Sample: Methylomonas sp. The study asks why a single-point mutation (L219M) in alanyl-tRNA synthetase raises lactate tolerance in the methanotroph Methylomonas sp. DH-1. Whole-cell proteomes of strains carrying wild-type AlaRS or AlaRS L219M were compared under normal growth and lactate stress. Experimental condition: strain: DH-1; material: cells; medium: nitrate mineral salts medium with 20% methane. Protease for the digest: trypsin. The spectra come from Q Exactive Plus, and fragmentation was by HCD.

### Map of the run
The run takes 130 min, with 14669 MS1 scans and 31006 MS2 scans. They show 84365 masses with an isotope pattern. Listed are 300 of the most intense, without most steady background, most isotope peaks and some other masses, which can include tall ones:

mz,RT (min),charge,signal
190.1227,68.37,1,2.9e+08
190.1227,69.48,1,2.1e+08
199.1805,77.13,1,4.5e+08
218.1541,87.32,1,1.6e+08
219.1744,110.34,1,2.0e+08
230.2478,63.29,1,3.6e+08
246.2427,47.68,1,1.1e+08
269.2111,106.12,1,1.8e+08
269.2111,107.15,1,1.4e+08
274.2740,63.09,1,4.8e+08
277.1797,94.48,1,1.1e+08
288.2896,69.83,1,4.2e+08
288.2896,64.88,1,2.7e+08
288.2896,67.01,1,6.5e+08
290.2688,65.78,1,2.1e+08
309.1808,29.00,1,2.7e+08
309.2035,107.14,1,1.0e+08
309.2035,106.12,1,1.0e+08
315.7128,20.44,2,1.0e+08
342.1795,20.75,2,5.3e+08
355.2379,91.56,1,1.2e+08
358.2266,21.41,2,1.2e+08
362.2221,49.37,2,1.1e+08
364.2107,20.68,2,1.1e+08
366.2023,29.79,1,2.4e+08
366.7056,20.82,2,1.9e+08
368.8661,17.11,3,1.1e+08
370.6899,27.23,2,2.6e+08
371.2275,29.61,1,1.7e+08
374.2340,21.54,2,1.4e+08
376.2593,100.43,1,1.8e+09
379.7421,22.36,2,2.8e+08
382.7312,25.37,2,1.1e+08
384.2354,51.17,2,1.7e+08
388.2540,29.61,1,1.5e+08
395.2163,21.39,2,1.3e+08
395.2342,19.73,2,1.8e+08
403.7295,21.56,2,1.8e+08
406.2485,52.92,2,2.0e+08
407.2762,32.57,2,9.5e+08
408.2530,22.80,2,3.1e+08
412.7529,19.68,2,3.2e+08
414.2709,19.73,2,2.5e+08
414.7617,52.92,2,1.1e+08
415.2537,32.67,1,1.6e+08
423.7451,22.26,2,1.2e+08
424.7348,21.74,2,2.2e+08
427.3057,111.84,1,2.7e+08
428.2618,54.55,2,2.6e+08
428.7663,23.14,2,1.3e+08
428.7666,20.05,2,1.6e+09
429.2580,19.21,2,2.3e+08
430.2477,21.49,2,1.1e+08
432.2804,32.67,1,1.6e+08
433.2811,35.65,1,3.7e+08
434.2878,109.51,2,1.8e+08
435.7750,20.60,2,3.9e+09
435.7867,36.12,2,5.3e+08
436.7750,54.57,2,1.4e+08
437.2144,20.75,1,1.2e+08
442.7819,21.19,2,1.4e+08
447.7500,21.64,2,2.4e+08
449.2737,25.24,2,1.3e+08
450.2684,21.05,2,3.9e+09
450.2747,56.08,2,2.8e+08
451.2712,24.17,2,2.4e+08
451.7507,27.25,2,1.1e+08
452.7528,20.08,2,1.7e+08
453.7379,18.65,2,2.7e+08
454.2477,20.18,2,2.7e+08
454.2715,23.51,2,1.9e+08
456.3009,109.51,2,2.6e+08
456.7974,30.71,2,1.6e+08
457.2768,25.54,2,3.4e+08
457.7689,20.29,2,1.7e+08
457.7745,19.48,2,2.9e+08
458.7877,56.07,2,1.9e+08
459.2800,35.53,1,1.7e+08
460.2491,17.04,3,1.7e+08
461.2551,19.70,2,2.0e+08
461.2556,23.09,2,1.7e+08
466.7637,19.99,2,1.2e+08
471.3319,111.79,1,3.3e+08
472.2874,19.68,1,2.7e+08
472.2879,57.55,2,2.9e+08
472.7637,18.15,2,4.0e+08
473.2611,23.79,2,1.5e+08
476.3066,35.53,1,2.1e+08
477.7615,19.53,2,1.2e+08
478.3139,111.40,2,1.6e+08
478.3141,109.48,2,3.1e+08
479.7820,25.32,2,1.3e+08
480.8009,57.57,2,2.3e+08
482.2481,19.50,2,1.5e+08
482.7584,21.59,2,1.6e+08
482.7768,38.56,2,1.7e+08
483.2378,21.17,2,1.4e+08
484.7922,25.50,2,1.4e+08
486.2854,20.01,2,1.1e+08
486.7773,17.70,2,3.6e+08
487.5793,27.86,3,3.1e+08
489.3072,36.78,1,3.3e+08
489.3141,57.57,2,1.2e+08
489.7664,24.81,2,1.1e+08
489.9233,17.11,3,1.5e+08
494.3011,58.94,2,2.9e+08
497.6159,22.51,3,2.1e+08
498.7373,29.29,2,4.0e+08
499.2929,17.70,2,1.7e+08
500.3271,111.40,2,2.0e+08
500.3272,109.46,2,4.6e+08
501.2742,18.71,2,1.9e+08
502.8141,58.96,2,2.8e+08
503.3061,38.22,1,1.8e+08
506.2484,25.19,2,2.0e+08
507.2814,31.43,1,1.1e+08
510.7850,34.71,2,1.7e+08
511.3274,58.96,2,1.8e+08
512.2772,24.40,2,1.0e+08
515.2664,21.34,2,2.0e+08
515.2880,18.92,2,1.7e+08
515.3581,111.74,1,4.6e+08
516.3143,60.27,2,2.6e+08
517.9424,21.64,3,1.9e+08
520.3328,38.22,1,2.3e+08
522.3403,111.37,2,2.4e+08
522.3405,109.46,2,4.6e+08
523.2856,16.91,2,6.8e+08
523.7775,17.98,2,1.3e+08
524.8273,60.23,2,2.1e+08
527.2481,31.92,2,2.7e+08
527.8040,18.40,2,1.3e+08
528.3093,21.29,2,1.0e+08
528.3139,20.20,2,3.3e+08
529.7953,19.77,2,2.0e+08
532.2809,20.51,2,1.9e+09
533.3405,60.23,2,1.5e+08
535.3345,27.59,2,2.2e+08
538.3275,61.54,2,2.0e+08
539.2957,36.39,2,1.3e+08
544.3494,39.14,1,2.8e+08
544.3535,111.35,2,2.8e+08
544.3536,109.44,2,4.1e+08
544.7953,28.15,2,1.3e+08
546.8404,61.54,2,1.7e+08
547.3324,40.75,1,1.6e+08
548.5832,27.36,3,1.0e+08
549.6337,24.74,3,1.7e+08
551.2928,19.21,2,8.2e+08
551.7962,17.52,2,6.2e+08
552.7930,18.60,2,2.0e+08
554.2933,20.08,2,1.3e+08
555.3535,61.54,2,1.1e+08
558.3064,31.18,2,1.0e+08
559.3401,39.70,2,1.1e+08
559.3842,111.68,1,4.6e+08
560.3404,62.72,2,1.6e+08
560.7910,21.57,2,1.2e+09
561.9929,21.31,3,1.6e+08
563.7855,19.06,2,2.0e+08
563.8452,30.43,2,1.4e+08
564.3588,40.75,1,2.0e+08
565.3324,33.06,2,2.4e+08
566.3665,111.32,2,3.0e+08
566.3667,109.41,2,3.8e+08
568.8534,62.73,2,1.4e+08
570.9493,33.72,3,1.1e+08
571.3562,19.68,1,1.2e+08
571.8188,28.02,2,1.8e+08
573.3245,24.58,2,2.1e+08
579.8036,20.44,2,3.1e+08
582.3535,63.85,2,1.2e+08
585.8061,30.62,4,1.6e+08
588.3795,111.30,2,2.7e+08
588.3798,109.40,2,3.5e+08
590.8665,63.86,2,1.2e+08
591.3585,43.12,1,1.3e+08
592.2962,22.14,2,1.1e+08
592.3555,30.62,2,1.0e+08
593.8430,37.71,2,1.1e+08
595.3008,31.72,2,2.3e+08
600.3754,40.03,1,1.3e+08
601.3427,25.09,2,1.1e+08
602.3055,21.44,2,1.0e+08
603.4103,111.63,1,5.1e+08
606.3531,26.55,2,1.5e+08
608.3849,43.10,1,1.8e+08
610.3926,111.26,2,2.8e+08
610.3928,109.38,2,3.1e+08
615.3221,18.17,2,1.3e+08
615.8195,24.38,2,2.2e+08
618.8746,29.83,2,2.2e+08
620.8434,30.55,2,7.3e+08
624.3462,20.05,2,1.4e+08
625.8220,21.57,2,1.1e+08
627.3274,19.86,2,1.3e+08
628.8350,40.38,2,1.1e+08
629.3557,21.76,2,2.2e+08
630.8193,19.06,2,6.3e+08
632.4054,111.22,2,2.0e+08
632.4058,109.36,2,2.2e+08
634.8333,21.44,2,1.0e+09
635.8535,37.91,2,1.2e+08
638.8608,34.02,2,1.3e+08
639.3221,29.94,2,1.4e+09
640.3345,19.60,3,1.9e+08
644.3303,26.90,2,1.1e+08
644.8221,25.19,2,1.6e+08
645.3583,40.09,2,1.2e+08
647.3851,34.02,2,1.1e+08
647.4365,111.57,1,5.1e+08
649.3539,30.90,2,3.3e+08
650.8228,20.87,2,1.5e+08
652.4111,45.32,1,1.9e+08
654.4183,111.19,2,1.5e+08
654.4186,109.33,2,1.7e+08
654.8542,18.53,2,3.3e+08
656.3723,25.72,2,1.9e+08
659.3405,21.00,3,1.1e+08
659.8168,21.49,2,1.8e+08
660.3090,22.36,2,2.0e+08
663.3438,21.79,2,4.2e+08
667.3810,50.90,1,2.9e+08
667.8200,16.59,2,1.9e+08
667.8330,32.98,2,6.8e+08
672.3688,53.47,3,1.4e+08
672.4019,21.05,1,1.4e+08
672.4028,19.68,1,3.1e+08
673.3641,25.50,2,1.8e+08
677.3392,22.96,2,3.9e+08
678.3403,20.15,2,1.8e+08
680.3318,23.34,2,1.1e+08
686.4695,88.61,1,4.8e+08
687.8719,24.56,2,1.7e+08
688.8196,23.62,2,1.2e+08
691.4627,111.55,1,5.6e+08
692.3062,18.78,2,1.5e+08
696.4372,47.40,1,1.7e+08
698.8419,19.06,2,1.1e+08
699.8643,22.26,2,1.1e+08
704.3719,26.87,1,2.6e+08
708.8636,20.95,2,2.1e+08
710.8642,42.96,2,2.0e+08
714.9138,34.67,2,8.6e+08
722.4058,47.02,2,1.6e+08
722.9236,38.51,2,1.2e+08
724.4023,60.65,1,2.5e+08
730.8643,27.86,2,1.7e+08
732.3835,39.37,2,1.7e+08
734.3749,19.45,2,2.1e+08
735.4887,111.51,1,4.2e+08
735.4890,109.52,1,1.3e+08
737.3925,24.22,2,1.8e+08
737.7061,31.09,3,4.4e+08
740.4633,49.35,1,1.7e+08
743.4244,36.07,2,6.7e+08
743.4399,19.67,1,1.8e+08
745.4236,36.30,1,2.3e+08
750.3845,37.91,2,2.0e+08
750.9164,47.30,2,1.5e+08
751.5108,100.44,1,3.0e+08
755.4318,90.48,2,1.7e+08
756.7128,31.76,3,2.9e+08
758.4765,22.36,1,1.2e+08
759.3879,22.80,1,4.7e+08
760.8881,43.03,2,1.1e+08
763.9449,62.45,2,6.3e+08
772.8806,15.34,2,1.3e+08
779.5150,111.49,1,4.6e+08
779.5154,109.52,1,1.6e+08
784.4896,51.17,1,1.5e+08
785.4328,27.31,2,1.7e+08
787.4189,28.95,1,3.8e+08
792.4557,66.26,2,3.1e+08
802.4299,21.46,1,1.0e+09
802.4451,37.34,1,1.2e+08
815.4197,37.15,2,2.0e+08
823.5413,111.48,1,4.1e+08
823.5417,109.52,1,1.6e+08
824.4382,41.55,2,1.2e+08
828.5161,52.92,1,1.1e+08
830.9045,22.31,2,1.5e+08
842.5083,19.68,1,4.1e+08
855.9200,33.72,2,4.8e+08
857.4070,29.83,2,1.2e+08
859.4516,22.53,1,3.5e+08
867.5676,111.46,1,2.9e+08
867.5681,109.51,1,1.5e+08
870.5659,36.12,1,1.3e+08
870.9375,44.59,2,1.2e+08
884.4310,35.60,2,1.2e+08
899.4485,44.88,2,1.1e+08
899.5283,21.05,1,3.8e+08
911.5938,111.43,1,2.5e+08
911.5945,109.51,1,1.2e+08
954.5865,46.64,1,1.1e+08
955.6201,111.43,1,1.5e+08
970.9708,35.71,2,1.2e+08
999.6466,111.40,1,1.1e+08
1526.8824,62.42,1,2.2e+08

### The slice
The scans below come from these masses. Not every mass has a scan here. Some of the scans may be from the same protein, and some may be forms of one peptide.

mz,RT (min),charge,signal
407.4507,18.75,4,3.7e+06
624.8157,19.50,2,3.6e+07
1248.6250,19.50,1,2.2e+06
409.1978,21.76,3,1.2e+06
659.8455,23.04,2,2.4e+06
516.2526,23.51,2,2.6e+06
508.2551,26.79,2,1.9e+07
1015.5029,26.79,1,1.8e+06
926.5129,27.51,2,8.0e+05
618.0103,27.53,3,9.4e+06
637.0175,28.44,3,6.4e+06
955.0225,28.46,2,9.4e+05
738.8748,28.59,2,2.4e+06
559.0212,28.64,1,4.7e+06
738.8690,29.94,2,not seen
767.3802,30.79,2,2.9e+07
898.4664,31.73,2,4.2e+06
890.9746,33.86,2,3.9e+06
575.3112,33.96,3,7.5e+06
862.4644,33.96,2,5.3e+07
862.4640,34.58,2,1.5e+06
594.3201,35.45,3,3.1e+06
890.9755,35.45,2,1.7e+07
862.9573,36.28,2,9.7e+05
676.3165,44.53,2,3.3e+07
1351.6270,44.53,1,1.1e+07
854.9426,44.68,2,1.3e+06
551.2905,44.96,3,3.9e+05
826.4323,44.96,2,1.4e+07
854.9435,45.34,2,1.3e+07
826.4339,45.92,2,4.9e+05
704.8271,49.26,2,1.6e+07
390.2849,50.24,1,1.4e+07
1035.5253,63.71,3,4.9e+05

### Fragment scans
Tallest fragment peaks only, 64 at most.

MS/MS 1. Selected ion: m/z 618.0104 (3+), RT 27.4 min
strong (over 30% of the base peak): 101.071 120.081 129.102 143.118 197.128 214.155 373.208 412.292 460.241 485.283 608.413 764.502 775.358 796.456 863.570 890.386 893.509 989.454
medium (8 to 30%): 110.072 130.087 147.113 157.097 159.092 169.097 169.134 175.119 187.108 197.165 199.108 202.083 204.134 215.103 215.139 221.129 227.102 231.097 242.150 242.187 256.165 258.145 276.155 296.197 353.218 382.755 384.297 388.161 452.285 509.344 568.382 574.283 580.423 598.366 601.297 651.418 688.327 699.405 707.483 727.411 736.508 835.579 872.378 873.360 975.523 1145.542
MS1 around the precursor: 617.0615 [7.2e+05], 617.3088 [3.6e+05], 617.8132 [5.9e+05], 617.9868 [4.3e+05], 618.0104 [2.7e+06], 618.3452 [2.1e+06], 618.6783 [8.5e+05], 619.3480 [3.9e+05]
ID: KLGIPVVGVVDSNNSPEK [0.99]
Fragment assignments: 147.113 y1, 276.155 y2, 373.208 y3, 187.108 y3++, 460.241 y4, 574.283 y5, 688.327 y6, 775.358 y7, 890.386 y8, 989.454 y9, 1145.542 y11, 242.187 b2, 412.292 b4, 509.344 b5, 608.413 b6, 707.483 b7, 764.502 b8, 382.755 b8++, 863.570 b9, 129.102 y1-H2O, 130.087 y1-NH3, 258.145 y2-H2O, 872.378 y8-H2O, 873.360 y8-NH3, 296.197 b6-NH3++, 384.297 a4, 736.508 a8, 835.579 a9, 157.097 VG internal, 169.134 PV-CO internal, 197.128 PV internal, 199.108 PE-CO internal, 202.083 SN internal, 215.103 VD internal, 227.102 PE internal, 256.165 VVG internal, 353.218 PVVG internal, 452.285 PVVGV internal
Probably co-isolated: EETFELPAAAR, 2+, precursor 617.31. Ions: 175.119 y1, 485.283 y5, 598.366 y6, 727.411 y7, 975.523 y9

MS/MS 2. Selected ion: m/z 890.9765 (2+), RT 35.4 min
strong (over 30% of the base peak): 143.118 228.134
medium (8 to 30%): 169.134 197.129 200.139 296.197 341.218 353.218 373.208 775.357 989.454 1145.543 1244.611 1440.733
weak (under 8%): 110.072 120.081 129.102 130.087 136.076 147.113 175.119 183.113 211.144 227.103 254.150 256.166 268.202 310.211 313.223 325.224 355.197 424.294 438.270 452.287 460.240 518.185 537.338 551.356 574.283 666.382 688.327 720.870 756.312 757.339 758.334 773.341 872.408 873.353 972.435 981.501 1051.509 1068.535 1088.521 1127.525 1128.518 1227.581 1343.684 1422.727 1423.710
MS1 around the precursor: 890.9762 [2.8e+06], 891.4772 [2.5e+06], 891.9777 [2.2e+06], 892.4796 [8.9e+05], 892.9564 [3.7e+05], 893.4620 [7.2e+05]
Compared with scan 1, this peptide measures about 71.07 Da lighter. The peaks in common include scan 1's y1, y3, y4, y5, y6, y7, y9 and y11. Moved by the same mass: scan 1's b4 to 341.218 (b3 here), b5 to 438.270 (b4 here), b6 to 537.338 (b5 here).
ID: [Carbamidomethyl]-LGIPVVGVVDSNNSPEK [0.70]
Fragment assignments: 147.113 y1, 373.208 y3, 460.240 y4, 574.283 y5, 688.327 y6, 775.357 y7, 989.454 y9, 1088.521 y10, 1145.543 y11, 1244.611 y12, 1343.684 y13, 1440.733 y14, 720.870 y14++, 228.134 b2, 341.218 b3, 438.270 b4, 537.338 b5, 129.102 y1-H2O, 130.087 y1-NH3, 355.197 y3-H2O, 758.334 y7-NH3, 873.353 y8-NH3, 972.435 y9-NH3, 1127.525 y11-H2O, 1128.518 y11-NH3, 1227.581 y12-NH3, 1422.727 y14-H2O, 1423.710 y14-NH3, 143.118 a1, 200.139 a2, 313.223 a3, 169.134 PV-CO internal, 197.129 PV internal, 211.144 IP internal, 227.103 PE internal, 256.166 VVG internal, 296.197 PVV internal, 310.211 IPV internal, 353.218 PVVG internal, 452.287 PVVGV internal, 551.356 PVVGVV internal

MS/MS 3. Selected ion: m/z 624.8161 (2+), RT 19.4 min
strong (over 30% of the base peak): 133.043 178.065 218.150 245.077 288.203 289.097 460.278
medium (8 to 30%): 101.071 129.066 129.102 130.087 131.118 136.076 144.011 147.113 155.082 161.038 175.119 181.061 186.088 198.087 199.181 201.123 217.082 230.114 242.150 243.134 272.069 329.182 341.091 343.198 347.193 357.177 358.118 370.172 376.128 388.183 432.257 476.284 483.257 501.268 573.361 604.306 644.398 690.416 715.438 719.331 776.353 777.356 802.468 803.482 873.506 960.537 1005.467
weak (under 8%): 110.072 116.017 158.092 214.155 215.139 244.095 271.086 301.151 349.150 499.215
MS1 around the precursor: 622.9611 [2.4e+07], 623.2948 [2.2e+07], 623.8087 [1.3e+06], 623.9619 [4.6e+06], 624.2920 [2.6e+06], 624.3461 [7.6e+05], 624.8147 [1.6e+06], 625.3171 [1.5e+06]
ID: C[Carbamidomethyl]QSASAAILEAK [0.99]
Fragment assignments: 147.113 y1, 218.150 y2, 347.193 y3, 460.278 y4, 573.361 y5, 644.398 y6, 715.438 y7, 802.468 y8, 873.506 y9, 960.537 y10, 289.097 b2, 376.128 b3, 129.102 y1-H2O, 130.087 y1-NH3, 201.123 y2-NH3, 329.182 y3-H2O, 271.086 b2-H2O, 272.069 b2-NH3, 358.118 b3-H2O, 133.043 a1, 230.114 ASA internal, 301.151 ASAA internal, 343.198 SAAI internal, 101.071 imm Q

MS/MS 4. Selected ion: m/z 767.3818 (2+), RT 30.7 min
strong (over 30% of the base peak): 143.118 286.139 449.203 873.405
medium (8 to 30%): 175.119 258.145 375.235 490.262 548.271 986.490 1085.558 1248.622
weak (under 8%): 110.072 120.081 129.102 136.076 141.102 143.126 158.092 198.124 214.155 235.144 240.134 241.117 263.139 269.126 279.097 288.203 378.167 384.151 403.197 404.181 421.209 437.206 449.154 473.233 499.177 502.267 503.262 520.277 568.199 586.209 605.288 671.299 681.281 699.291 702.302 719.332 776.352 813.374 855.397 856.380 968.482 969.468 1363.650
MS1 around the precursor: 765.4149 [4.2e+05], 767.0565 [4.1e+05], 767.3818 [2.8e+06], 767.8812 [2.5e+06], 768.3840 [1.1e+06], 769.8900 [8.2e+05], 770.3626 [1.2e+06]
ID: [Carbamidomethyl]-IDYVIPGNDDSIR [0.90]
Fragment assignments: 175.119 y1, 288.203 y2, 375.235 y3, 490.262 y4, 605.288 y5, 719.332 y6, 776.352 y7, 873.405 y8, 437.206 y8++, 986.490 y9, 1085.558 y10, 1248.622 y11, 1363.650 y12, 286.139 b2, 449.203 b3, 548.271 b4, 158.092 y1-NH3, 473.233 y4-NH3, 702.302 y6-NH3, 855.397 y8-H2O, 856.380 y8-NH3, 968.482 y9-H2O, 969.468 y9-NH3, 143.118 a1, 258.145 a2, 421.209 a3, 520.277 a4, 235.144 YV-CO internal, 263.139 YV internal, 269.126 PGN internal, 279.097 DY internal, 378.167 DYV internal, 384.151 PGND internal, 499.177 PGNDD internal, 586.209 PGNDDS internal, 136.076 imm Y

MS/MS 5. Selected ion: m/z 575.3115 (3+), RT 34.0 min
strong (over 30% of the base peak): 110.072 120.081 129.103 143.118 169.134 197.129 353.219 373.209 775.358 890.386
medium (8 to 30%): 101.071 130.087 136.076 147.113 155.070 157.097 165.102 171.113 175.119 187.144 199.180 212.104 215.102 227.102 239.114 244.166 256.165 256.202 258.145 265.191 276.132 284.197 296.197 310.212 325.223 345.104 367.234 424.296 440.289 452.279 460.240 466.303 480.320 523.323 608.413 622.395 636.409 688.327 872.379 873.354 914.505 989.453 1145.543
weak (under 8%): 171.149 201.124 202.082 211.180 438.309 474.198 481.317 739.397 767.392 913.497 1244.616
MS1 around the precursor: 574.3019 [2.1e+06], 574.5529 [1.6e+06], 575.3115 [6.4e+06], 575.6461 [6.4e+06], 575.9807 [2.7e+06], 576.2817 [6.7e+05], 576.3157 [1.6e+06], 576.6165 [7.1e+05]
Relative to scan 1, this peptide measures about 128.10 Da lighter. Shared peaks include scan 1's y1, y3, y4, y6, y7, y8, y9 and y11. Shifted by that mass: that scan's b4 to 284.197 (b3 here), b6 to 480.320 (b5 here), b8 to 636.409 (b7 here).
ID: LGIPVVGVVDSNNSPEK [0.99]
Fragment assignments: 147.113 y1, 373.209 y3, 460.240 y4, 688.327 y6, 775.358 y7, 890.386 y8, 989.453 y9, 1145.543 y11, 1244.616 y12, 171.113 b2, 284.197 b3, 480.320 b5, 636.409 b7, 129.103 y1-H2O, 130.087 y1-NH3, 258.145 y2-H2O, 872.379 y8-H2O, 873.354 y8-NH3, 143.118 a2, 256.202 a3, 608.413 a7, 157.097 VG internal, 169.134 PV-CO internal, 197.129 PV internal, 202.082 SN internal, 215.102 VD internal, 227.102 PE internal, 256.165 VVG internal, 296.197 PVV internal, 310.212 IPV internal, 353.219 PVVG internal, 367.234 GIPV internal

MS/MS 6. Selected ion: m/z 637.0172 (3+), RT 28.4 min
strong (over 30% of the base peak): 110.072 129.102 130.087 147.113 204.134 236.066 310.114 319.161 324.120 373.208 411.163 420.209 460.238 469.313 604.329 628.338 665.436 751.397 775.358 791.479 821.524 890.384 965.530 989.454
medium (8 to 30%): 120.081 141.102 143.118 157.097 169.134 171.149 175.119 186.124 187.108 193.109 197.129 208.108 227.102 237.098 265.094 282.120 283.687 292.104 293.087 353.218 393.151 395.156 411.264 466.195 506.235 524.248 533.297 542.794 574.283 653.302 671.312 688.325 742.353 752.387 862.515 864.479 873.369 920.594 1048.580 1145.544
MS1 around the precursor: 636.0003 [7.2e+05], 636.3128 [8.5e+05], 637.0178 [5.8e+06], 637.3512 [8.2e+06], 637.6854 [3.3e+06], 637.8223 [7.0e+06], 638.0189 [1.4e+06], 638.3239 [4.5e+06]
Relative to scan 1, this peptide measures about 57.02 Da heavier. Shared peaks include scan 1's y3++, y4, y5, y6, y7, y8, y9 and y11. Shifted by that mass, divided by the ion's charge: that scan's b4 to 469.313, b6 to 665.436, b8 to 821.524, b8++ to 411.264, b9 to 920.594.
ID: [Carbamidomethyl]-KLGIPVVGVVDSNNSPEK [0.85]
Fragment assignments: 147.113 y1, 373.208 y3, 187.108 y3++, 460.238 y4, 574.283 y5, 688.325 y6, 775.358 y7, 890.384 y8, 989.454 y9, 1145.544 y11, 186.124 b1, 469.313 b4, 283.687 b5++, 665.436 b6, 821.524 b8, 411.264 b8++, 920.594 b9, 129.102 y1-H2O, 130.087 y1-NH3, 141.102 b2-H2O++, 353.218 PVVG internal

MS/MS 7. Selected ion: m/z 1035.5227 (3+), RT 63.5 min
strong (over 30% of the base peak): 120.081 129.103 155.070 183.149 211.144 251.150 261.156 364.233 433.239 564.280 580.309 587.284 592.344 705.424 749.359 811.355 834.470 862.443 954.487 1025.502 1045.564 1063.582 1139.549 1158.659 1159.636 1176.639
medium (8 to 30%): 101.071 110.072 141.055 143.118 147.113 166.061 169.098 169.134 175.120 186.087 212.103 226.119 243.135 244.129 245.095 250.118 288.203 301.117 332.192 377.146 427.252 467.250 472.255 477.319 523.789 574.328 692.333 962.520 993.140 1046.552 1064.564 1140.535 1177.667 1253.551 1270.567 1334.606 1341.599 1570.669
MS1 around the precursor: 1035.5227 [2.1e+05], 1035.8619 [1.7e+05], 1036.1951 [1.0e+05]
ID: IHIIDLEQTLPLFNDAMNYLGQMTANK selected as M+1 [0.75]; alternatively IHIIDLEQTLPLFN[Deamidated]DAMNYLGQMTANK [0.20]
The extra dalton could be deamidation or an isotope peak.
Fragment assignments for the first candidate: 147.113 y1, 261.156 y2, 332.192 y3, 433.239 y4, 564.280 y5, 692.333 y6, 749.359 y7, 862.443 y8, 1025.502 y9, 1139.549 y10, 1270.567 y11, 1570.669 y14, 251.150 b2, 364.233 b3, 477.319 b4, 592.344 b5, 705.424 b6, 834.470 b7, 962.520 b8, 1063.582 b9, 1176.639 b10, 129.103 y1-H2O, 244.129 y2-NH3, 1253.551 y11-NH3, 574.328 b5-H2O, 1045.564 b9-H2O, 1046.552 b9-NH3, 1158.659 b10-H2O, 1159.636 b10-NH3, 183.149 LP-CO internal, 186.087 GQ internal, 211.144 LP internal, 243.135 LE internal, 377.146 FND internal, 472.255 PLFN internal, 587.284 PLFND internal, 101.071 imm Q, 110.072 imm H, 120.081 imm F

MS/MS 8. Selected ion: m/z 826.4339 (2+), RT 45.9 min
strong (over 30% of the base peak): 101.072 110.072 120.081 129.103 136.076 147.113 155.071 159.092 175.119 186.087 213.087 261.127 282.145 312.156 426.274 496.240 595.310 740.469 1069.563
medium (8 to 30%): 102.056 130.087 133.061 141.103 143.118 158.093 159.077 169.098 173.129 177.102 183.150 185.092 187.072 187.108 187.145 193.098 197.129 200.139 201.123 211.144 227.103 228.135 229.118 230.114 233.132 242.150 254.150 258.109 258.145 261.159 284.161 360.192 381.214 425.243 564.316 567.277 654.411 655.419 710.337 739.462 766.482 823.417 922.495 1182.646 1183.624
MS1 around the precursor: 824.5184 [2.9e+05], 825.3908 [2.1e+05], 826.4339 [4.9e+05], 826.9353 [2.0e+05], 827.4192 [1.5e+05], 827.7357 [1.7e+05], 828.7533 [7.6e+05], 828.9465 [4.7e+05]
ID: GTPDVIFVLDVGYEK [0.99]
Fragment assignments: 147.113 y1, 496.240 y4, 595.310 y5, 710.337 y6, 823.417 y7, 922.495 y8, 1069.563 y9, 1182.646 y10, 159.077 b2, 129.103 y1-H2O, 130.087 y1-NH3, 258.145 y2-H2O, 228.135 a3, 312.156 PDV internal, 425.243 PDVI internal, 102.056 imm E, 120.081 imm F, 136.076 imm Y

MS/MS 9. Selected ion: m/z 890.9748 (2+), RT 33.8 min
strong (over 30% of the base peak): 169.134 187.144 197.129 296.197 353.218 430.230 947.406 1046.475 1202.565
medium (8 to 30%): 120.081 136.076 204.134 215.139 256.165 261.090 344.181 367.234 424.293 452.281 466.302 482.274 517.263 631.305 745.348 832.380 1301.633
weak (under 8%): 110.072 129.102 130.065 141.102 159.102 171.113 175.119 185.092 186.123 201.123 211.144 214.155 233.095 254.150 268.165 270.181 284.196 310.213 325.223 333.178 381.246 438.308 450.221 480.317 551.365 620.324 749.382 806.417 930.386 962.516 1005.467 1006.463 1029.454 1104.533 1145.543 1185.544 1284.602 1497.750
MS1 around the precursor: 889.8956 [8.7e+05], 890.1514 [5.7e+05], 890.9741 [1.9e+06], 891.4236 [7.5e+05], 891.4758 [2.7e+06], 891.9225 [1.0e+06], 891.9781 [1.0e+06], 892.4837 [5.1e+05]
Relative to scan 5, the neutral mass is about 57.02 Da heavier. The peaks in common include scan 5's b2, b3 and b5. Shifted by that mass: that scan's y1 to 204.134, y3 to 430.230, y4 to 517.263, y6 to 745.348, y7 to 832.380.
ID: LGIPVVGVVDSNNSPEK[Carbamidomethyl] [0.60]; alternatively LGIPVVGVVDSNNSPE[Carbamidomethyl]K [0.15]
The fragments leave the site open.
Fragment assignments for the first candidate: 204.134 y1, 333.178 y2, 430.230 y3, 517.263 y4, 631.305 y5, 745.348 y6, 832.380 y7, 947.406 y8, 1046.475 y9, 1145.543 y10, 1202.565 y11, 1301.633 y12, 1497.750 y14, 749.382 y14++, 171.113 b2, 284.196 b3, 381.246 b4, 480.317 b5, 186.123 y1-H2O, 930.386 y8-NH3, 1029.454 y9-NH3, 1185.544 y11-NH3, 1284.602 y12-NH3, 256.165 VVG internal, 268.165 GIP internal, 296.197 PVV internal, 310.213 IPV internal, 353.218 PVVG internal, 367.234 GIPV internal

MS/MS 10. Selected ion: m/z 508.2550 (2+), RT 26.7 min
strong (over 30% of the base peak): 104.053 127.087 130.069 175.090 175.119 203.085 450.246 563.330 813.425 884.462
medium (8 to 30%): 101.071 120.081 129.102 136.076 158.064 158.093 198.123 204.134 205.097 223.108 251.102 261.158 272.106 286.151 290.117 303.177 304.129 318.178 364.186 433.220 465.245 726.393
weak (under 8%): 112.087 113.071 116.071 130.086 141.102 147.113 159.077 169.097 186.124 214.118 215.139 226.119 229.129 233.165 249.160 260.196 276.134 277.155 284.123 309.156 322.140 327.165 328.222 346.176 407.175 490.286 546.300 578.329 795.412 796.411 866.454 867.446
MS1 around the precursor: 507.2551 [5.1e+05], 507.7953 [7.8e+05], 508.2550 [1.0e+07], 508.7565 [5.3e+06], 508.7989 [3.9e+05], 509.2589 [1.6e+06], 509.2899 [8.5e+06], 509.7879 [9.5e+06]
ID: MASYLFGAR [0.99]
Fragment assignments: 175.119 y1, 303.177 y3, 450.246 y4, 563.330 y5, 726.393 y6, 813.425 y7, 884.462 y8, 203.085 b2, 290.117 b3, 158.093 y1-NH3, 229.129 y2-NH3, 286.151 y3-NH3, 433.220 y4-NH3, 546.300 y5-NH3, 795.412 y7-H2O, 866.454 y8-H2O, 272.106 b3-H2O, 175.090 a2, 159.077 AS internal, 205.097 FG internal, 223.108 SY-CO internal, 233.165 LF-CO internal, 249.160 YL-CO internal, 251.102 SY internal, 261.158 LF internal, 276.134 FGA internal, 277.155 YL internal, 304.129 ASY-H2O internal, 318.178 LFG internal, 322.140 ASY internal, 346.176 SYL-H2O internal, 364.186 SYL internal, 104.053 imm M, 112.087 imm R-NH3, 120.081 imm F, 136.076 imm Y

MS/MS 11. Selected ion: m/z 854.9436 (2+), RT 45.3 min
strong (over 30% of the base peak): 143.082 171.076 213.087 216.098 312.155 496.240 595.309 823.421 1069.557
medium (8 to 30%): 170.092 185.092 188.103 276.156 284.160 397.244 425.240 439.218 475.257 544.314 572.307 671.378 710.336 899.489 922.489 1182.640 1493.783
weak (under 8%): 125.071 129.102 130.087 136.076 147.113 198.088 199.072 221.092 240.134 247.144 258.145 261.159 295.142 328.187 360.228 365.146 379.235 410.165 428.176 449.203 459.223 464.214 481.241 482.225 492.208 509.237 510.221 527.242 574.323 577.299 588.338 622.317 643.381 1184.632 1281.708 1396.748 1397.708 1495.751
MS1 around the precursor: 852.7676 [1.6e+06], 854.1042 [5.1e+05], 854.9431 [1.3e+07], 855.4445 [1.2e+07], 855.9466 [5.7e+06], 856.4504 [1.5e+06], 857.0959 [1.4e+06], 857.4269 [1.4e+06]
ID: [Carbamidomethyl]-GTPDVIFVLDVGYEK [0.25]
Fragment assignments: 147.113 y1, 276.156 y2, 439.218 y3, 496.240 y4, 595.309 y5, 710.336 y6, 823.421 y7, 922.489 y8, 1069.557 y9, 1182.640 y10, 1281.708 y11, 1396.748 y12, 1493.783 y13, 216.098 b2, 428.176 b4, 527.242 b5, 129.102 y1-H2O, 130.087 y1-NH3, 258.145 y2-H2O, 577.299 y5-H2O, 198.088 b2-H2O, 295.142 b3-H2O, 410.165 b4-H2O, 509.237 b5-H2O, 622.317 b6-H2O, 188.103 a2, 185.092 PD-CO internal, 213.087 PD internal, 221.092 GY internal, 247.144 FV internal, 261.159 IF internal, 312.155 PDV internal, 328.187 DVI internal, 360.228 VIF internal, 425.240 PDVI internal, 449.203 VGYE internal, 475.257 DVIF internal, 572.307 PDVIF internal, 671.378 PDVIFV internal, 136.076 imm Y

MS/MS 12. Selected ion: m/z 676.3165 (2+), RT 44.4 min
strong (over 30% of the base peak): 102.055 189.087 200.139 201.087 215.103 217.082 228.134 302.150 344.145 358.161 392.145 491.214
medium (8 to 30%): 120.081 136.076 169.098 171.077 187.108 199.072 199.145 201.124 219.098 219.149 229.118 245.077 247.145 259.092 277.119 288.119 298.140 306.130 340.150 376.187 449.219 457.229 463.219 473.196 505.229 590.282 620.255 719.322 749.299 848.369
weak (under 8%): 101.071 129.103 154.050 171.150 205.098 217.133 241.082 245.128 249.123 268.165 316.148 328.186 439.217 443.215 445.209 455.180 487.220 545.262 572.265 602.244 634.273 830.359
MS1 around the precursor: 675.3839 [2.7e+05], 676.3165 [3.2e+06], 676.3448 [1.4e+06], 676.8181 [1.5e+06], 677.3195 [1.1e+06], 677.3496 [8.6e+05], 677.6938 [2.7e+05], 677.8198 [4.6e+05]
ID: VDEFVEEVVSEA [0.99]
Fragment assignments: 219.098 y2, 306.130 y3, 215.103 b2, 344.145 b3, 491.214 b4, 590.282 b5, 719.322 b6, 848.369 b7, 201.087 y2-H2O, 288.119 y3-H2O, 830.359 b7-H2O, 187.108 a2, 316.148 a3, 463.219 a4, 328.186 EVV internal, 340.150 VEE-H2O internal, 358.161 VEE internal, 376.187 EFV internal, 392.145 DEF internal, 457.229 VEEV internal, 505.229 EFVE internal, 102.055 imm E, 120.081 imm F

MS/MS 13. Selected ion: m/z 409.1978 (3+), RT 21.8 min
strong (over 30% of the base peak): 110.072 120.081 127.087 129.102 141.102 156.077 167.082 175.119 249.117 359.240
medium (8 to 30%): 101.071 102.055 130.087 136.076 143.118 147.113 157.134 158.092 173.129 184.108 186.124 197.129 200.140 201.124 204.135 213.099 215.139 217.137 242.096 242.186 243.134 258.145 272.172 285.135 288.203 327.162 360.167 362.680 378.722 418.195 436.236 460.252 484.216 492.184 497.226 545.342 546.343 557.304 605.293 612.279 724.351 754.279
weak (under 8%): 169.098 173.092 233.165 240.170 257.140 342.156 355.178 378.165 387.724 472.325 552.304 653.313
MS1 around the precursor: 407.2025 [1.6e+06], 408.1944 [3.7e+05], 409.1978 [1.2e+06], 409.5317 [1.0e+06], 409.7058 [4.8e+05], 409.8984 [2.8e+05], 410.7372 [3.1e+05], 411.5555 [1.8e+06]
ID: QMLEAGVHFGH [0.99]
Fragment assignments: 156.077 y1, 213.099 y2, 360.167 y3, 497.226 y4, 249.117 y4++, 653.313 y6, 327.162 y6++, 724.351 y7, 362.680 y7++, 285.135 y8+++, 342.156 y3-H2O, 418.195 y8-H2O++, 242.096 b2-H2O, 355.178 b3-H2O, 484.216 b4-H2O, 612.279 b6-H2O, 101.071 a1, 102.055 imm E, 110.072 imm H, 120.081 imm F

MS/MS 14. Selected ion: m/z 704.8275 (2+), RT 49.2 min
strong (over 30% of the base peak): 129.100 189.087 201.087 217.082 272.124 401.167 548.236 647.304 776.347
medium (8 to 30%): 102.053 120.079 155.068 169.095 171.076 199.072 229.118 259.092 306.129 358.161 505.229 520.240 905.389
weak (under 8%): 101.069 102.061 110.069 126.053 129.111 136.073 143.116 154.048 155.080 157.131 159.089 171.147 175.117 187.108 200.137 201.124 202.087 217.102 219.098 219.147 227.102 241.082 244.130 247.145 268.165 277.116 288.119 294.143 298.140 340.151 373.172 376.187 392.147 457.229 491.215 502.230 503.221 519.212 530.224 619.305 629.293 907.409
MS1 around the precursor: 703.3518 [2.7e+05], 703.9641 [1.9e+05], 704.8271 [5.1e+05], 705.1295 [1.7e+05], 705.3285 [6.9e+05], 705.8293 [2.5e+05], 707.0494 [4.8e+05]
Compared with scan 12, the neutral mass is about 57.02 Da heavier. The peaks in common include scan 12's y2 and y3. Moved by the same mass: scan 12's b2 to 272.124, b3 to 401.167, b4 to 548.236, b5 to 647.304, b6 to 776.347.
ID: [Carbamidomethyl]-VDEFVEEVVSEA [0.75]
Fragment assignments: 219.098 y2, 306.129 y3, 272.124 b2, 401.167 b3, 548.236 b4, 647.304 b5, 776.347 b6, 905.389 b7, 201.087 y2-H2O, 288.119 y3-H2O, 530.224 b4-H2O, 629.293 b5-H2O, 129.100 a1, 244.130 a2, 373.172 a3, 520.240 a4, 619.305 a5, 187.108 VS internal, 189.087 SE-CO internal, 199.072 SE-H2O internal, 201.124 VE-CO internal, 217.082 SE internal, 219.147 FV-CO internal, 229.118 VE internal, 241.082 EE-H2O internal, 247.145 FV internal, 259.092 EE internal, 277.116 EF internal, 340.151 VEE-H2O internal, 358.161 VEE internal, 376.187 EFV internal, 392.147 DEF internal, 457.229 VEEV internal, 491.215 DEFV internal, 505.229 EFVE internal, 120.079 imm F

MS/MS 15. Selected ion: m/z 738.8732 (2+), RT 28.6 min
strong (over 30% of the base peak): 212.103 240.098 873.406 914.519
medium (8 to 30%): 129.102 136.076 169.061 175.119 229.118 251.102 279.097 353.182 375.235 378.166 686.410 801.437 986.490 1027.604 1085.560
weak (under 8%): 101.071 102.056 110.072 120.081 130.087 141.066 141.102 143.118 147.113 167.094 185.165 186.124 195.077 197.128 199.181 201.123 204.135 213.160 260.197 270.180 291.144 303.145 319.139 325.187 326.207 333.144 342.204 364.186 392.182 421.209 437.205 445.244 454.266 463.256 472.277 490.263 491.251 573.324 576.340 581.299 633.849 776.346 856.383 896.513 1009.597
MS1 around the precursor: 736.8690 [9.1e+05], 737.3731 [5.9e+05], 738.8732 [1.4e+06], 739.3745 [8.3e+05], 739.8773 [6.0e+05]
Relative to scan 4, this peptide measures about 57.02 Da lighter. Recurring here: that scan's y1, y3, y4, y7, y8, y8++, y9 and y10. Shifted by that mass: that scan's b2 to 229.118, b3 to 392.182, b4 to 491.251.
ID: IDYVIPGNDDSIR [0.99]
Fragment assignments: 175.119 y1, 375.235 y3, 490.263 y4, 776.346 y7, 873.406 y8, 437.205 y8++, 986.490 y9, 1085.560 y10, 229.118 b2, 392.182 b3, 491.251 b4, 856.383 y8-NH3, 201.123 a2, 364.186 a3, 463.256 a4, 378.166 DYV internal, 136.076 imm Y

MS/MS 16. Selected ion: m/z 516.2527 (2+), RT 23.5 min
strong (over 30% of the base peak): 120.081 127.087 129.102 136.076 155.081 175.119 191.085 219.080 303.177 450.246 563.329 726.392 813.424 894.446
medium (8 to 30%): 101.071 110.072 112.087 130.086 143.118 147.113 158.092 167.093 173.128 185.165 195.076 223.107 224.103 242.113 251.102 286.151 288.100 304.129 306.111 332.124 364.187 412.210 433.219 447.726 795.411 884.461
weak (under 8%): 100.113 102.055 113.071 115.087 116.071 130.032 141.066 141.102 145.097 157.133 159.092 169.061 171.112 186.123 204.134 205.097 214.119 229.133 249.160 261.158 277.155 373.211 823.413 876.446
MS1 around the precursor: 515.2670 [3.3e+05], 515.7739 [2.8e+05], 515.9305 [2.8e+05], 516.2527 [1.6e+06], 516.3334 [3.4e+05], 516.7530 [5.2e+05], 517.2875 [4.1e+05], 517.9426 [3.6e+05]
Relative to scan 10, this peptide measures about 16.00 Da heavier. Shared peaks include scan 10's y1, y3, y4, y5, y6, y7 and y8. Moved by the same mass: scan 10's b2 to 219.080, b3 to 306.111.
ID: M[Oxidation]ASYLFGAR [0.99]
Fragment assignments: 175.119 y1, 303.177 y3, 450.246 y4, 563.329 y5, 726.392 y6, 813.424 y7, 884.461 y8, 219.080 b2, 306.111 b3, 158.092 y1-NH3, 229.133 y2-NH3, 286.151 y3-NH3, 433.219 y4-NH3, 795.411 y7-H2O, 155.081 b2-CH4SO, 242.113 b3-CH4SO, 288.100 b3-H2O, 191.085 a2, 205.097 FG internal, 223.107 SY-CO internal, 249.160 YL-CO internal, 251.102 SY internal, 261.158 LF internal, 277.155 YL internal, 364.187 SYL internal, 112.087 imm R-NH3, 120.081 imm F, 136.076 imm Y

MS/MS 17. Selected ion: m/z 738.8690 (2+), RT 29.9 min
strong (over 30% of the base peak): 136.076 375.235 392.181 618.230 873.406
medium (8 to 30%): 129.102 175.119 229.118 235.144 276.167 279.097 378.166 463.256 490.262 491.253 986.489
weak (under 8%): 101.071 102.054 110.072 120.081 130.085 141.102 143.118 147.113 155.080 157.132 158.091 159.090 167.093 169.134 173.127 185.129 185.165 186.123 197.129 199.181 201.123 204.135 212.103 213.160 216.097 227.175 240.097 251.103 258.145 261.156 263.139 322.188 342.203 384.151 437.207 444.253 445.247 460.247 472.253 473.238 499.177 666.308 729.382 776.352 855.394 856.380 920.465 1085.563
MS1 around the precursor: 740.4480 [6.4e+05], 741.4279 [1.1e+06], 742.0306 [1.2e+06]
The same precursor as scan 15. Recurring here: that scan's y1, y3, y4, y7, y8, y8++, y9 and y10.
ID: IDYVIPGNDDSIR [0.99]
Fragment assignments: 175.119 y1, 375.235 y3, 490.262 y4, 776.352 y7, 873.406 y8, 437.207 y8++, 986.489 y9, 1085.563 y10, 229.118 b2, 392.181 b3, 491.253 b4, 158.091 y1-NH3, 472.253 y4-H2O, 855.394 y8-H2O, 856.380 y8-NH3, 473.238 b4-H2O, 201.123 a2, 463.256 a4, 155.080 PG internal, 185.165 VI-CO internal, 213.160 VI internal, 235.144 YV-CO internal, 251.103 DY-CO internal, 263.139 YV internal, 279.097 DY internal, 378.166 DYV internal, 384.151 PGND internal, 499.177 PGNDD internal, 136.076 imm Y

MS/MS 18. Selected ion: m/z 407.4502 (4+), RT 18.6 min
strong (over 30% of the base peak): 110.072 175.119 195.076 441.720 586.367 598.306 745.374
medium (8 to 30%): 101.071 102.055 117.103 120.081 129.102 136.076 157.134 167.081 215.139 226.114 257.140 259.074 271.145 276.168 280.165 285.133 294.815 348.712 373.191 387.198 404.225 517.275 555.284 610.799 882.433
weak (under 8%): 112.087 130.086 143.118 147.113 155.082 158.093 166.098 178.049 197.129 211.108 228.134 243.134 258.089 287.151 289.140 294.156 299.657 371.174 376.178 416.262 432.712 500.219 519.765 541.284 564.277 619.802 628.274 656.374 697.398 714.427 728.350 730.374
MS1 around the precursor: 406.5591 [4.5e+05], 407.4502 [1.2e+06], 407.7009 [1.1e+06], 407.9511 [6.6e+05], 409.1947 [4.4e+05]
ID: QM[Oxidation]LEAGVHFGHQTR [0.99]
Fragment assignments: 175.119 y1, 276.168 y2, 404.225 y3, 541.284 y4, 271.145 y4++, 598.306 y5, 299.657 y5++, 745.374 y6, 373.191 y6++, 882.433 y7, 441.720 y7++, 294.815 y7+++, 519.765 y9++, 555.284 y10++, 619.802 y11++, 158.093 y1-NH3, 387.198 y3-NH3, 728.350 y6-NH3, 610.799 y11-H2O++, 258.089 b2-H2O, 259.074 b2-NH3, 371.174 b3-H2O, 500.219 b4-H2O, 628.274 b6-H2O, 101.071 a1, 215.139 LE-CO internal, 228.134 AGV internal, 243.134 LE internal, 257.140 HF-CO internal, 285.133 HF internal, 294.156 GVH internal, 102.055 imm E, 110.072 imm H, 112.087 imm R-NH3, 120.081 imm F

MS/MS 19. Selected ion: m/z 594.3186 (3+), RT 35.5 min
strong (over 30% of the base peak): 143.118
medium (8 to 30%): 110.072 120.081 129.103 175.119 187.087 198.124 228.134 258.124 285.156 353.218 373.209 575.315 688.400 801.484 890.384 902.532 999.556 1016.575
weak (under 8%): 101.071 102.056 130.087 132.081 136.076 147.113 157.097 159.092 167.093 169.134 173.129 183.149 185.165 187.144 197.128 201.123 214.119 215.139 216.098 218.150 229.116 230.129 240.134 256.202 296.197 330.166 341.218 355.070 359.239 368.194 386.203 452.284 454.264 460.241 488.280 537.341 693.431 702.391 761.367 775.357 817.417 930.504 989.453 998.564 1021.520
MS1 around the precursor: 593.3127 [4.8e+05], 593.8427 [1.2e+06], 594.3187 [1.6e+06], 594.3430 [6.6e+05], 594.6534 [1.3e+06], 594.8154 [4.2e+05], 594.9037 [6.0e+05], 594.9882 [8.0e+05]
Against scan 5, the neutral mass is about 57.02 Da heavier. Recurring here: scan 5's y1, y3, y4, y7, y8 and y9. Moved by the same mass: that scan's b2 to 228.134, b3 to 341.218, b5 to 537.341, b7 to 693.431.
ID: [Carbamidomethyl]-LGIPVVGVVDSNNSPEK [0.75]
Fragment assignments: 147.113 y1, 373.209 y3, 460.241 y4, 775.357 y7, 890.384 y8, 989.453 y9, 228.134 b2, 341.218 b3, 537.341 b5, 693.431 b7, 129.103 y1-H2O, 130.087 y1-NH3, 143.118 a1, 296.197 PVV internal, 353.218 PVVG internal, 452.284 PVVGV internal, 102.056 imm E

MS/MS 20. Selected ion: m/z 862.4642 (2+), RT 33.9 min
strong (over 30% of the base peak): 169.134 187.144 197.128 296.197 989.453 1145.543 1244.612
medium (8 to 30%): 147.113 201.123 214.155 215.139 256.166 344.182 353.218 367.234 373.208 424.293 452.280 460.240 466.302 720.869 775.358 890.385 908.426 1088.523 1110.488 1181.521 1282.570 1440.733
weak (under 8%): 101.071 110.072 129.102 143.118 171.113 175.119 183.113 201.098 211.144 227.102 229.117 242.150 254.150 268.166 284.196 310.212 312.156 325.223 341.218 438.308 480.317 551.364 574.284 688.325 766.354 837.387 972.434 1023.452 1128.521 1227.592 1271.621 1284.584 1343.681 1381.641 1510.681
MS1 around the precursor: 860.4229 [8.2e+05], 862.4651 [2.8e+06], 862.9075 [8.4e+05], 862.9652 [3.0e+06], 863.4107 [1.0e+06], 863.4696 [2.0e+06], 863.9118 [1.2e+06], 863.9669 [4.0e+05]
Same neutral mass as scan 5, in a different charge state and at about the same time. Shared peaks include that scan's y3, y4, y6, y7, y8, y9, y11 and y12.
ID: LGIPVVGVVDSNNSPEK [0.99]
Fragment assignments: 147.113 y1, 373.208 y3, 460.240 y4, 574.284 y5, 688.325 y6, 775.358 y7, 890.385 y8, 989.453 y9, 1088.523 y10, 1145.543 y11, 1244.612 y12, 1343.681 y13, 1440.733 y14, 720.869 y14++, 171.113 b2, 284.196 b3, 480.317 b5, 129.102 y1-H2O, 972.434 y9-NH3, 1128.521 y11-NH3, 1227.592 y12-NH3, 143.118 a2, 256.166 VVG internal, 268.166 GIP internal, 296.197 PVV internal, 310.212 IPV internal, 353.218 PVVG internal, 367.234 GIPV internal

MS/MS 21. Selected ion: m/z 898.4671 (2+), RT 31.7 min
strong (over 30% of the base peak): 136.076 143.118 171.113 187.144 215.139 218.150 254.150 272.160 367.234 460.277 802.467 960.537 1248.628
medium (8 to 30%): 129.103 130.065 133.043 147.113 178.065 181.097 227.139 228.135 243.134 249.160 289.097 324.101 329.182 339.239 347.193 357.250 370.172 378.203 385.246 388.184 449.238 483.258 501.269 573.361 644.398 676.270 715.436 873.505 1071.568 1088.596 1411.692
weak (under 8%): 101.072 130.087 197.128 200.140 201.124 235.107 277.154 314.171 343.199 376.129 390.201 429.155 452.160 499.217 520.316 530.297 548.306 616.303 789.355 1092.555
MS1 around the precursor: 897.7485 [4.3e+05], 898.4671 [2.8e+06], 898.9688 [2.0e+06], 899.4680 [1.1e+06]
Relative to scan 3, this peptide measures about 547.30 Da heavier. Recurring here: scan 3's y3, y4, y5, y6, y7, y8, y9 and y10.
ID: AVTLYC[Carbamidomethyl]QSASAAILEAK [0.99]
Fragment assignments: 147.113 y1, 218.150 y2, 347.193 y3, 460.277 y4, 573.361 y5, 644.398 y6, 715.436 y7, 802.467 y8, 873.505 y9, 960.537 y10, 1088.596 y11, 1248.628 y12, 1411.692 y13, 171.113 b2, 272.160 b3, 385.246 b4, 548.306 b5, 129.103 y1-H2O, 130.087 y1-NH3, 200.140 y2-H2O, 201.124 y2-NH3, 329.182 y3-H2O, 1071.568 y11-NH3, 616.303 y12-NH3++, 254.150 b3-H2O, 367.234 b4-H2O, 530.297 b5-H2O, 143.118 a2, 357.250 a4, 520.316 a5, 187.144 TL-CO internal, 197.128 TL-H2O internal, 215.139 TL internal, 243.134 LE internal, 249.160 LY-CO internal, 277.154 LY internal, 289.097 C[Carbamidomethyl]Q internal, 314.171 LEA internal, 324.101 YC[Carbamidomethyl] internal, 343.199 SAAI internal, 376.129 C[Carbamidomethyl]QS internal, 378.203 TLY internal, 452.160 YC[Carbamidomethyl]Q internal, 101.072 imm Q, 133.043 imm C(cam), 136.076 imm Y

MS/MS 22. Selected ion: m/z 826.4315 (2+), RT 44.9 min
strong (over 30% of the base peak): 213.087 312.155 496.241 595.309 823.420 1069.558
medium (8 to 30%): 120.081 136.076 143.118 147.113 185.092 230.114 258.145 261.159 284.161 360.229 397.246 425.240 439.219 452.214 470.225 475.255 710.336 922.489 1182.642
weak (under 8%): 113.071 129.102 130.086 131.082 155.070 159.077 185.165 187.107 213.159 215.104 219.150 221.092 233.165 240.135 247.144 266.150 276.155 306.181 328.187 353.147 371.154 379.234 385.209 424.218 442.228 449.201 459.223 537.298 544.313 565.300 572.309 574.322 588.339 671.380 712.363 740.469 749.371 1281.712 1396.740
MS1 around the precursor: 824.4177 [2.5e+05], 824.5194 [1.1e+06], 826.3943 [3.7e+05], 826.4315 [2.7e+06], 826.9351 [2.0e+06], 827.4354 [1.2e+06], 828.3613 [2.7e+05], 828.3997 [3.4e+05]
The same precursor as scan 8. Shared peaks include that scan's y1, y4, y5, y6, y7, y8, y9 and y10.
ID: GTPDVIFVLDVGYEK [0.99]
Fragment assignments: 147.113 y1, 276.155 y2, 439.219 y3, 496.241 y4, 595.309 y5, 710.336 y6, 823.420 y7, 922.489 y8, 1069.558 y9, 1182.642 y10, 1281.712 y11, 1396.740 y12, 159.077 b2, 371.154 b4, 470.225 b5, 129.102 y1-H2O, 130.086 y1-NH3, 258.145 y2-H2O, 353.147 b4-H2O, 452.214 b5-H2O, 565.300 b6-H2O, 712.363 b7-H2O, 131.082 a2, 442.228 a5, 185.092 PD-CO internal, 185.165 VI-CO internal, 187.107 DV-CO internal, 213.087 PD internal, 213.159 VI internal, 215.104 DV internal, 219.150 FV-CO internal, 221.092 GY internal, 233.165 IF-CO internal, 247.144 FV internal, 261.159 IF internal, 312.155 PDV internal, 328.187 DVI internal, 360.229 VIF internal, 385.209 LDVG internal, 425.240 PDVI internal, 449.201 VGYE internal, 475.255 DVIF internal, 572.309 PDVIF internal, 671.380 PDVIFV internal, 120.081 imm F, 136.076 imm Y

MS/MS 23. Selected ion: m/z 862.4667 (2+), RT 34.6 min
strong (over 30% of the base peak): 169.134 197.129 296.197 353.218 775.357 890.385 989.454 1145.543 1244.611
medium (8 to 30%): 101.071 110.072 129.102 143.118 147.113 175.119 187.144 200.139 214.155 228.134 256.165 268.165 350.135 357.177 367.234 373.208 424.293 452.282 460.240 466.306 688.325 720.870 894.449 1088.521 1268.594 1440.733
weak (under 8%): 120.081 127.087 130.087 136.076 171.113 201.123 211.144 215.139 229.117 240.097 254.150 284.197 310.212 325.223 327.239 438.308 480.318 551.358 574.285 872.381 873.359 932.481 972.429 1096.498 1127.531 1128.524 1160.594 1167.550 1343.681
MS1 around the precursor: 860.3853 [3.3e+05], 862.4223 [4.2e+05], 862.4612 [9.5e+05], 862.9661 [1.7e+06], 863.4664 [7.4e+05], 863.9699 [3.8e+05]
Same precursor as scan 20. Recurring here: that scan's y8, y9, y10, y11, y12, y13, y14 and y14++.
ID: LGIPVVGVVDSNNSPEK [0.99]
Fragment assignments: 147.113 y1, 373.208 y3, 460.240 y4, 574.285 y5, 688.325 y6, 775.357 y7, 890.385 y8, 989.454 y9, 1088.521 y10, 1145.543 y11, 1244.611 y12, 1343.681 y13, 1440.733 y14, 720.870 y14++, 171.113 b2, 284.197 b3, 480.318 b5, 129.102 y1-H2O, 130.087 y1-NH3, 872.381 y8-H2O, 873.359 y8-NH3, 972.429 y9-NH3, 1127.531 y11-H2O, 1128.524 y11-NH3, 143.118 a2, 169.134 PV-CO internal, 197.129 PV internal, 211.144 IP internal, 256.165 VVG internal, 268.165 GIP internal, 296.197 PVV internal, 310.212 IPV internal, 353.218 PVVG internal, 367.234 GIPV internal, 551.358 PVVGVV internal

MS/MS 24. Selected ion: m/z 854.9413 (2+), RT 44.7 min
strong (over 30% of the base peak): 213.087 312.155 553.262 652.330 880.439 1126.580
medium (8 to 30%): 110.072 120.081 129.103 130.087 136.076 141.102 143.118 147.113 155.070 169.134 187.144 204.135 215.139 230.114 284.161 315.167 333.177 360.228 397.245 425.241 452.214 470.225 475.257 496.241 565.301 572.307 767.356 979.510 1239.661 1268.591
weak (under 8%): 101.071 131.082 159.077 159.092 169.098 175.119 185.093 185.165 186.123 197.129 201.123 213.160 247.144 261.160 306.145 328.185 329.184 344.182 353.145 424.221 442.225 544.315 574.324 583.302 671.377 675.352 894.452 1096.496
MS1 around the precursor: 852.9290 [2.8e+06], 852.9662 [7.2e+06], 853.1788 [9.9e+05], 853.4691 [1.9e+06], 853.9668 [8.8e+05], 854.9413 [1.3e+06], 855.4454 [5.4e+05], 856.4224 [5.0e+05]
Compared with scan 8, this peptide measures about 57.01 Da heavier. Shared peaks include that scan's b2 and y1. Moved by the same mass: that scan's y4 to 553.262, y5 to 652.330, y6 to 767.356, y7 to 880.439, y8 to 979.510.
ID: GTPDVIFVLDVGYE[Carbamidomethyl]K [0.70]
Fragment assignments: 147.113 y1, 333.177 y2, 496.241 y3, 553.262 y4, 652.330 y5, 767.356 y6, 880.439 y7, 979.510 y8, 1126.580 y9, 1239.661 y10, 159.077 b2, 470.225 b5, 129.103 y1-H2O, 130.087 y1-NH3, 315.167 y2-H2O, 353.145 b4-H2O, 452.214 b5-H2O, 565.301 b6-H2O, 131.082 a2, 185.093 PD-CO internal, 185.165 VI-CO internal, 213.087 PD internal, 213.160 VI internal, 247.144 FV internal, 261.160 IF internal, 312.155 PDV internal, 328.185 DVI internal, 360.228 VIF internal, 425.241 PDVI internal, 475.257 DVIF internal, 572.307 PDVIF internal, 671.377 PDVIFV internal, 120.081 imm F, 136.076 imm Y

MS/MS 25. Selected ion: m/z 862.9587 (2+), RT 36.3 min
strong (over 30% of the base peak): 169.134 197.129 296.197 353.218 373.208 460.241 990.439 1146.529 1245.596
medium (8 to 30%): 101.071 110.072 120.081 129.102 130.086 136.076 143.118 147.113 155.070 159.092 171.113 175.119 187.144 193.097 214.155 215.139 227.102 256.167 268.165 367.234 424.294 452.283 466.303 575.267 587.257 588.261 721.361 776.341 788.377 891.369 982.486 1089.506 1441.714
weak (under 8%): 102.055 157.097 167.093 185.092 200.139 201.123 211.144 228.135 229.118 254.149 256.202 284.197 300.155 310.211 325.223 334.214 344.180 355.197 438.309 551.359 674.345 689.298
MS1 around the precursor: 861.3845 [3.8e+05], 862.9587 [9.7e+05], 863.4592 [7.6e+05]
Relative to scan 23, this peptide measures about 0.98 Da heavier. Recurring here: scan 23's b2, b3, y1, y3 and y4. Moved by the same mass: scan 23's y5 to 575.267, y7 to 776.341, y8 to 891.369, y9 to 990.439, y10 to 1089.506.
ID: LGIPVVGVVDSNN[Deamidated]SPEK [0.98]
Fragment assignments: 147.113 y1, 373.208 y3, 460.241 y4, 575.267 y5, 776.341 y7, 891.369 y8, 990.439 y9, 1089.506 y10, 1146.529 y11, 1245.596 y12, 1441.714 y14, 721.361 y14++, 171.113 b2, 284.197 b3, 129.102 y1-H2O, 130.086 y1-NH3, 355.197 y3-H2O, 143.118 a2, 256.202 a3, 256.167 VVG internal, 268.165 GIP internal, 296.197 PVV internal, 310.211 IPV internal, 353.218 PVVG internal, 367.234 GIPV internal, 551.359 PVVGVV internal, 102.055 imm E

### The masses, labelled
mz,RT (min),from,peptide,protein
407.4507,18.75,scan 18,QM[Oxidation]LEAGVHFGHQTR,rpsB
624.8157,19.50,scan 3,C[Carbamidomethyl]QSASAAILEAK,rpsB
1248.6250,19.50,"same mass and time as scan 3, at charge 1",C[Carbamidomethyl]QSASAAILEAK,rpsB
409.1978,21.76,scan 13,QMLEAGVHFGH,rpsB
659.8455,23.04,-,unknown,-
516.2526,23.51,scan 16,M[Oxidation]ASYLFGAR,rpsB
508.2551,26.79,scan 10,MASYLFGAR,rpsB
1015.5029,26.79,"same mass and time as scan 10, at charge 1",MASYLFGAR,rpsB
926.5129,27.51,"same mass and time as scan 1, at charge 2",KLGIPVVGVVDSNNSPEK,rpsB
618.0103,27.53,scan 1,KLGIPVVGVVDSNNSPEK,rpsB
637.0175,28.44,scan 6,[Carbamidomethyl]-KLGIPVVGVVDSNNSPEK,rpsB
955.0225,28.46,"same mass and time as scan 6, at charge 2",[Carbamidomethyl]-KLGIPVVGVVDSNNSPEK,rpsB
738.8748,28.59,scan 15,IDYVIPGNDDSIR,rpsB
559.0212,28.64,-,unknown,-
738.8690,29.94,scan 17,IDYVIPGNDDSIR,rpsB
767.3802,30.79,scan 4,[Carbamidomethyl]-IDYVIPGNDDSIR,rpsB
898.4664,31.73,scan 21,AVTLYC[Carbamidomethyl]QSASAAILEAK,rpsB
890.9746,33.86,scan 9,LGIPVVGVVDSNNSPEK[Carbamidomethyl] (uncertain),"rpsB, if the peptide is right"
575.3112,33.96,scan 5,LGIPVVGVVDSNNSPEK,rpsB
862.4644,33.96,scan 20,LGIPVVGVVDSNNSPEK,rpsB
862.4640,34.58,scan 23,LGIPVVGVVDSNNSPEK,rpsB
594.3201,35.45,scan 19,[Carbamidomethyl]-LGIPVVGVVDSNNSPEK (uncertain),"rpsB, if the peptide is right"
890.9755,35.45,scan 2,[Carbamidomethyl]-LGIPVVGVVDSNNSPEK (uncertain),"rpsB, if the peptide is right"
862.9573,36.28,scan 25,LGIPVVGVVDSNN[Deamidated]SPEK,rpsB
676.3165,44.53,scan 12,VDEFVEEVVSEA,rpsB
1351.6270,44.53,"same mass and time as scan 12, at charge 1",VDEFVEEVVSEA,rpsB
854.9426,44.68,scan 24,GTPDVIFVLDVGYE[Carbamidomethyl]K (uncertain),"rpsB, if the peptide is right"
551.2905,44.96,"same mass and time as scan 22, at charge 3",GTPDVIFVLDVGYEK,rpsB
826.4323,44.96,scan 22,GTPDVIFVLDVGYEK,rpsB
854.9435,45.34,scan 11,[Carbamidomethyl]-GTPDVIFVLDVGYEK (only a guess),"rpsB, if the peptide is right"
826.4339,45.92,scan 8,GTPDVIFVLDVGYEK,rpsB
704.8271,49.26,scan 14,[Carbamidomethyl]-VDEFVEEVVSEA (uncertain),"rpsB, if the peptide is right"
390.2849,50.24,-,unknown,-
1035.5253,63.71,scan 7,IHIIDLEQTLPLFNDAMNYLGQMTANK selected as M+1 (uncertain),rpsB

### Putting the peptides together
- Scans 1, 3, 4, 5, 6, 7, 8, 10, 12, 13, 15, 16, 17, 18, 20, 21, 22, 23 and 25: 11 peptides of Small ribosomal subunit protein uS2 (rpsB, A0A177NCK7, Methylomonas koyamae). These scans cover residues 8-21, 27-35, 38-64, 157-171, 179-226 and 236-247 of its 247 residues. Scans 2, 9, 11, 14, 19 and 24 may belong here too.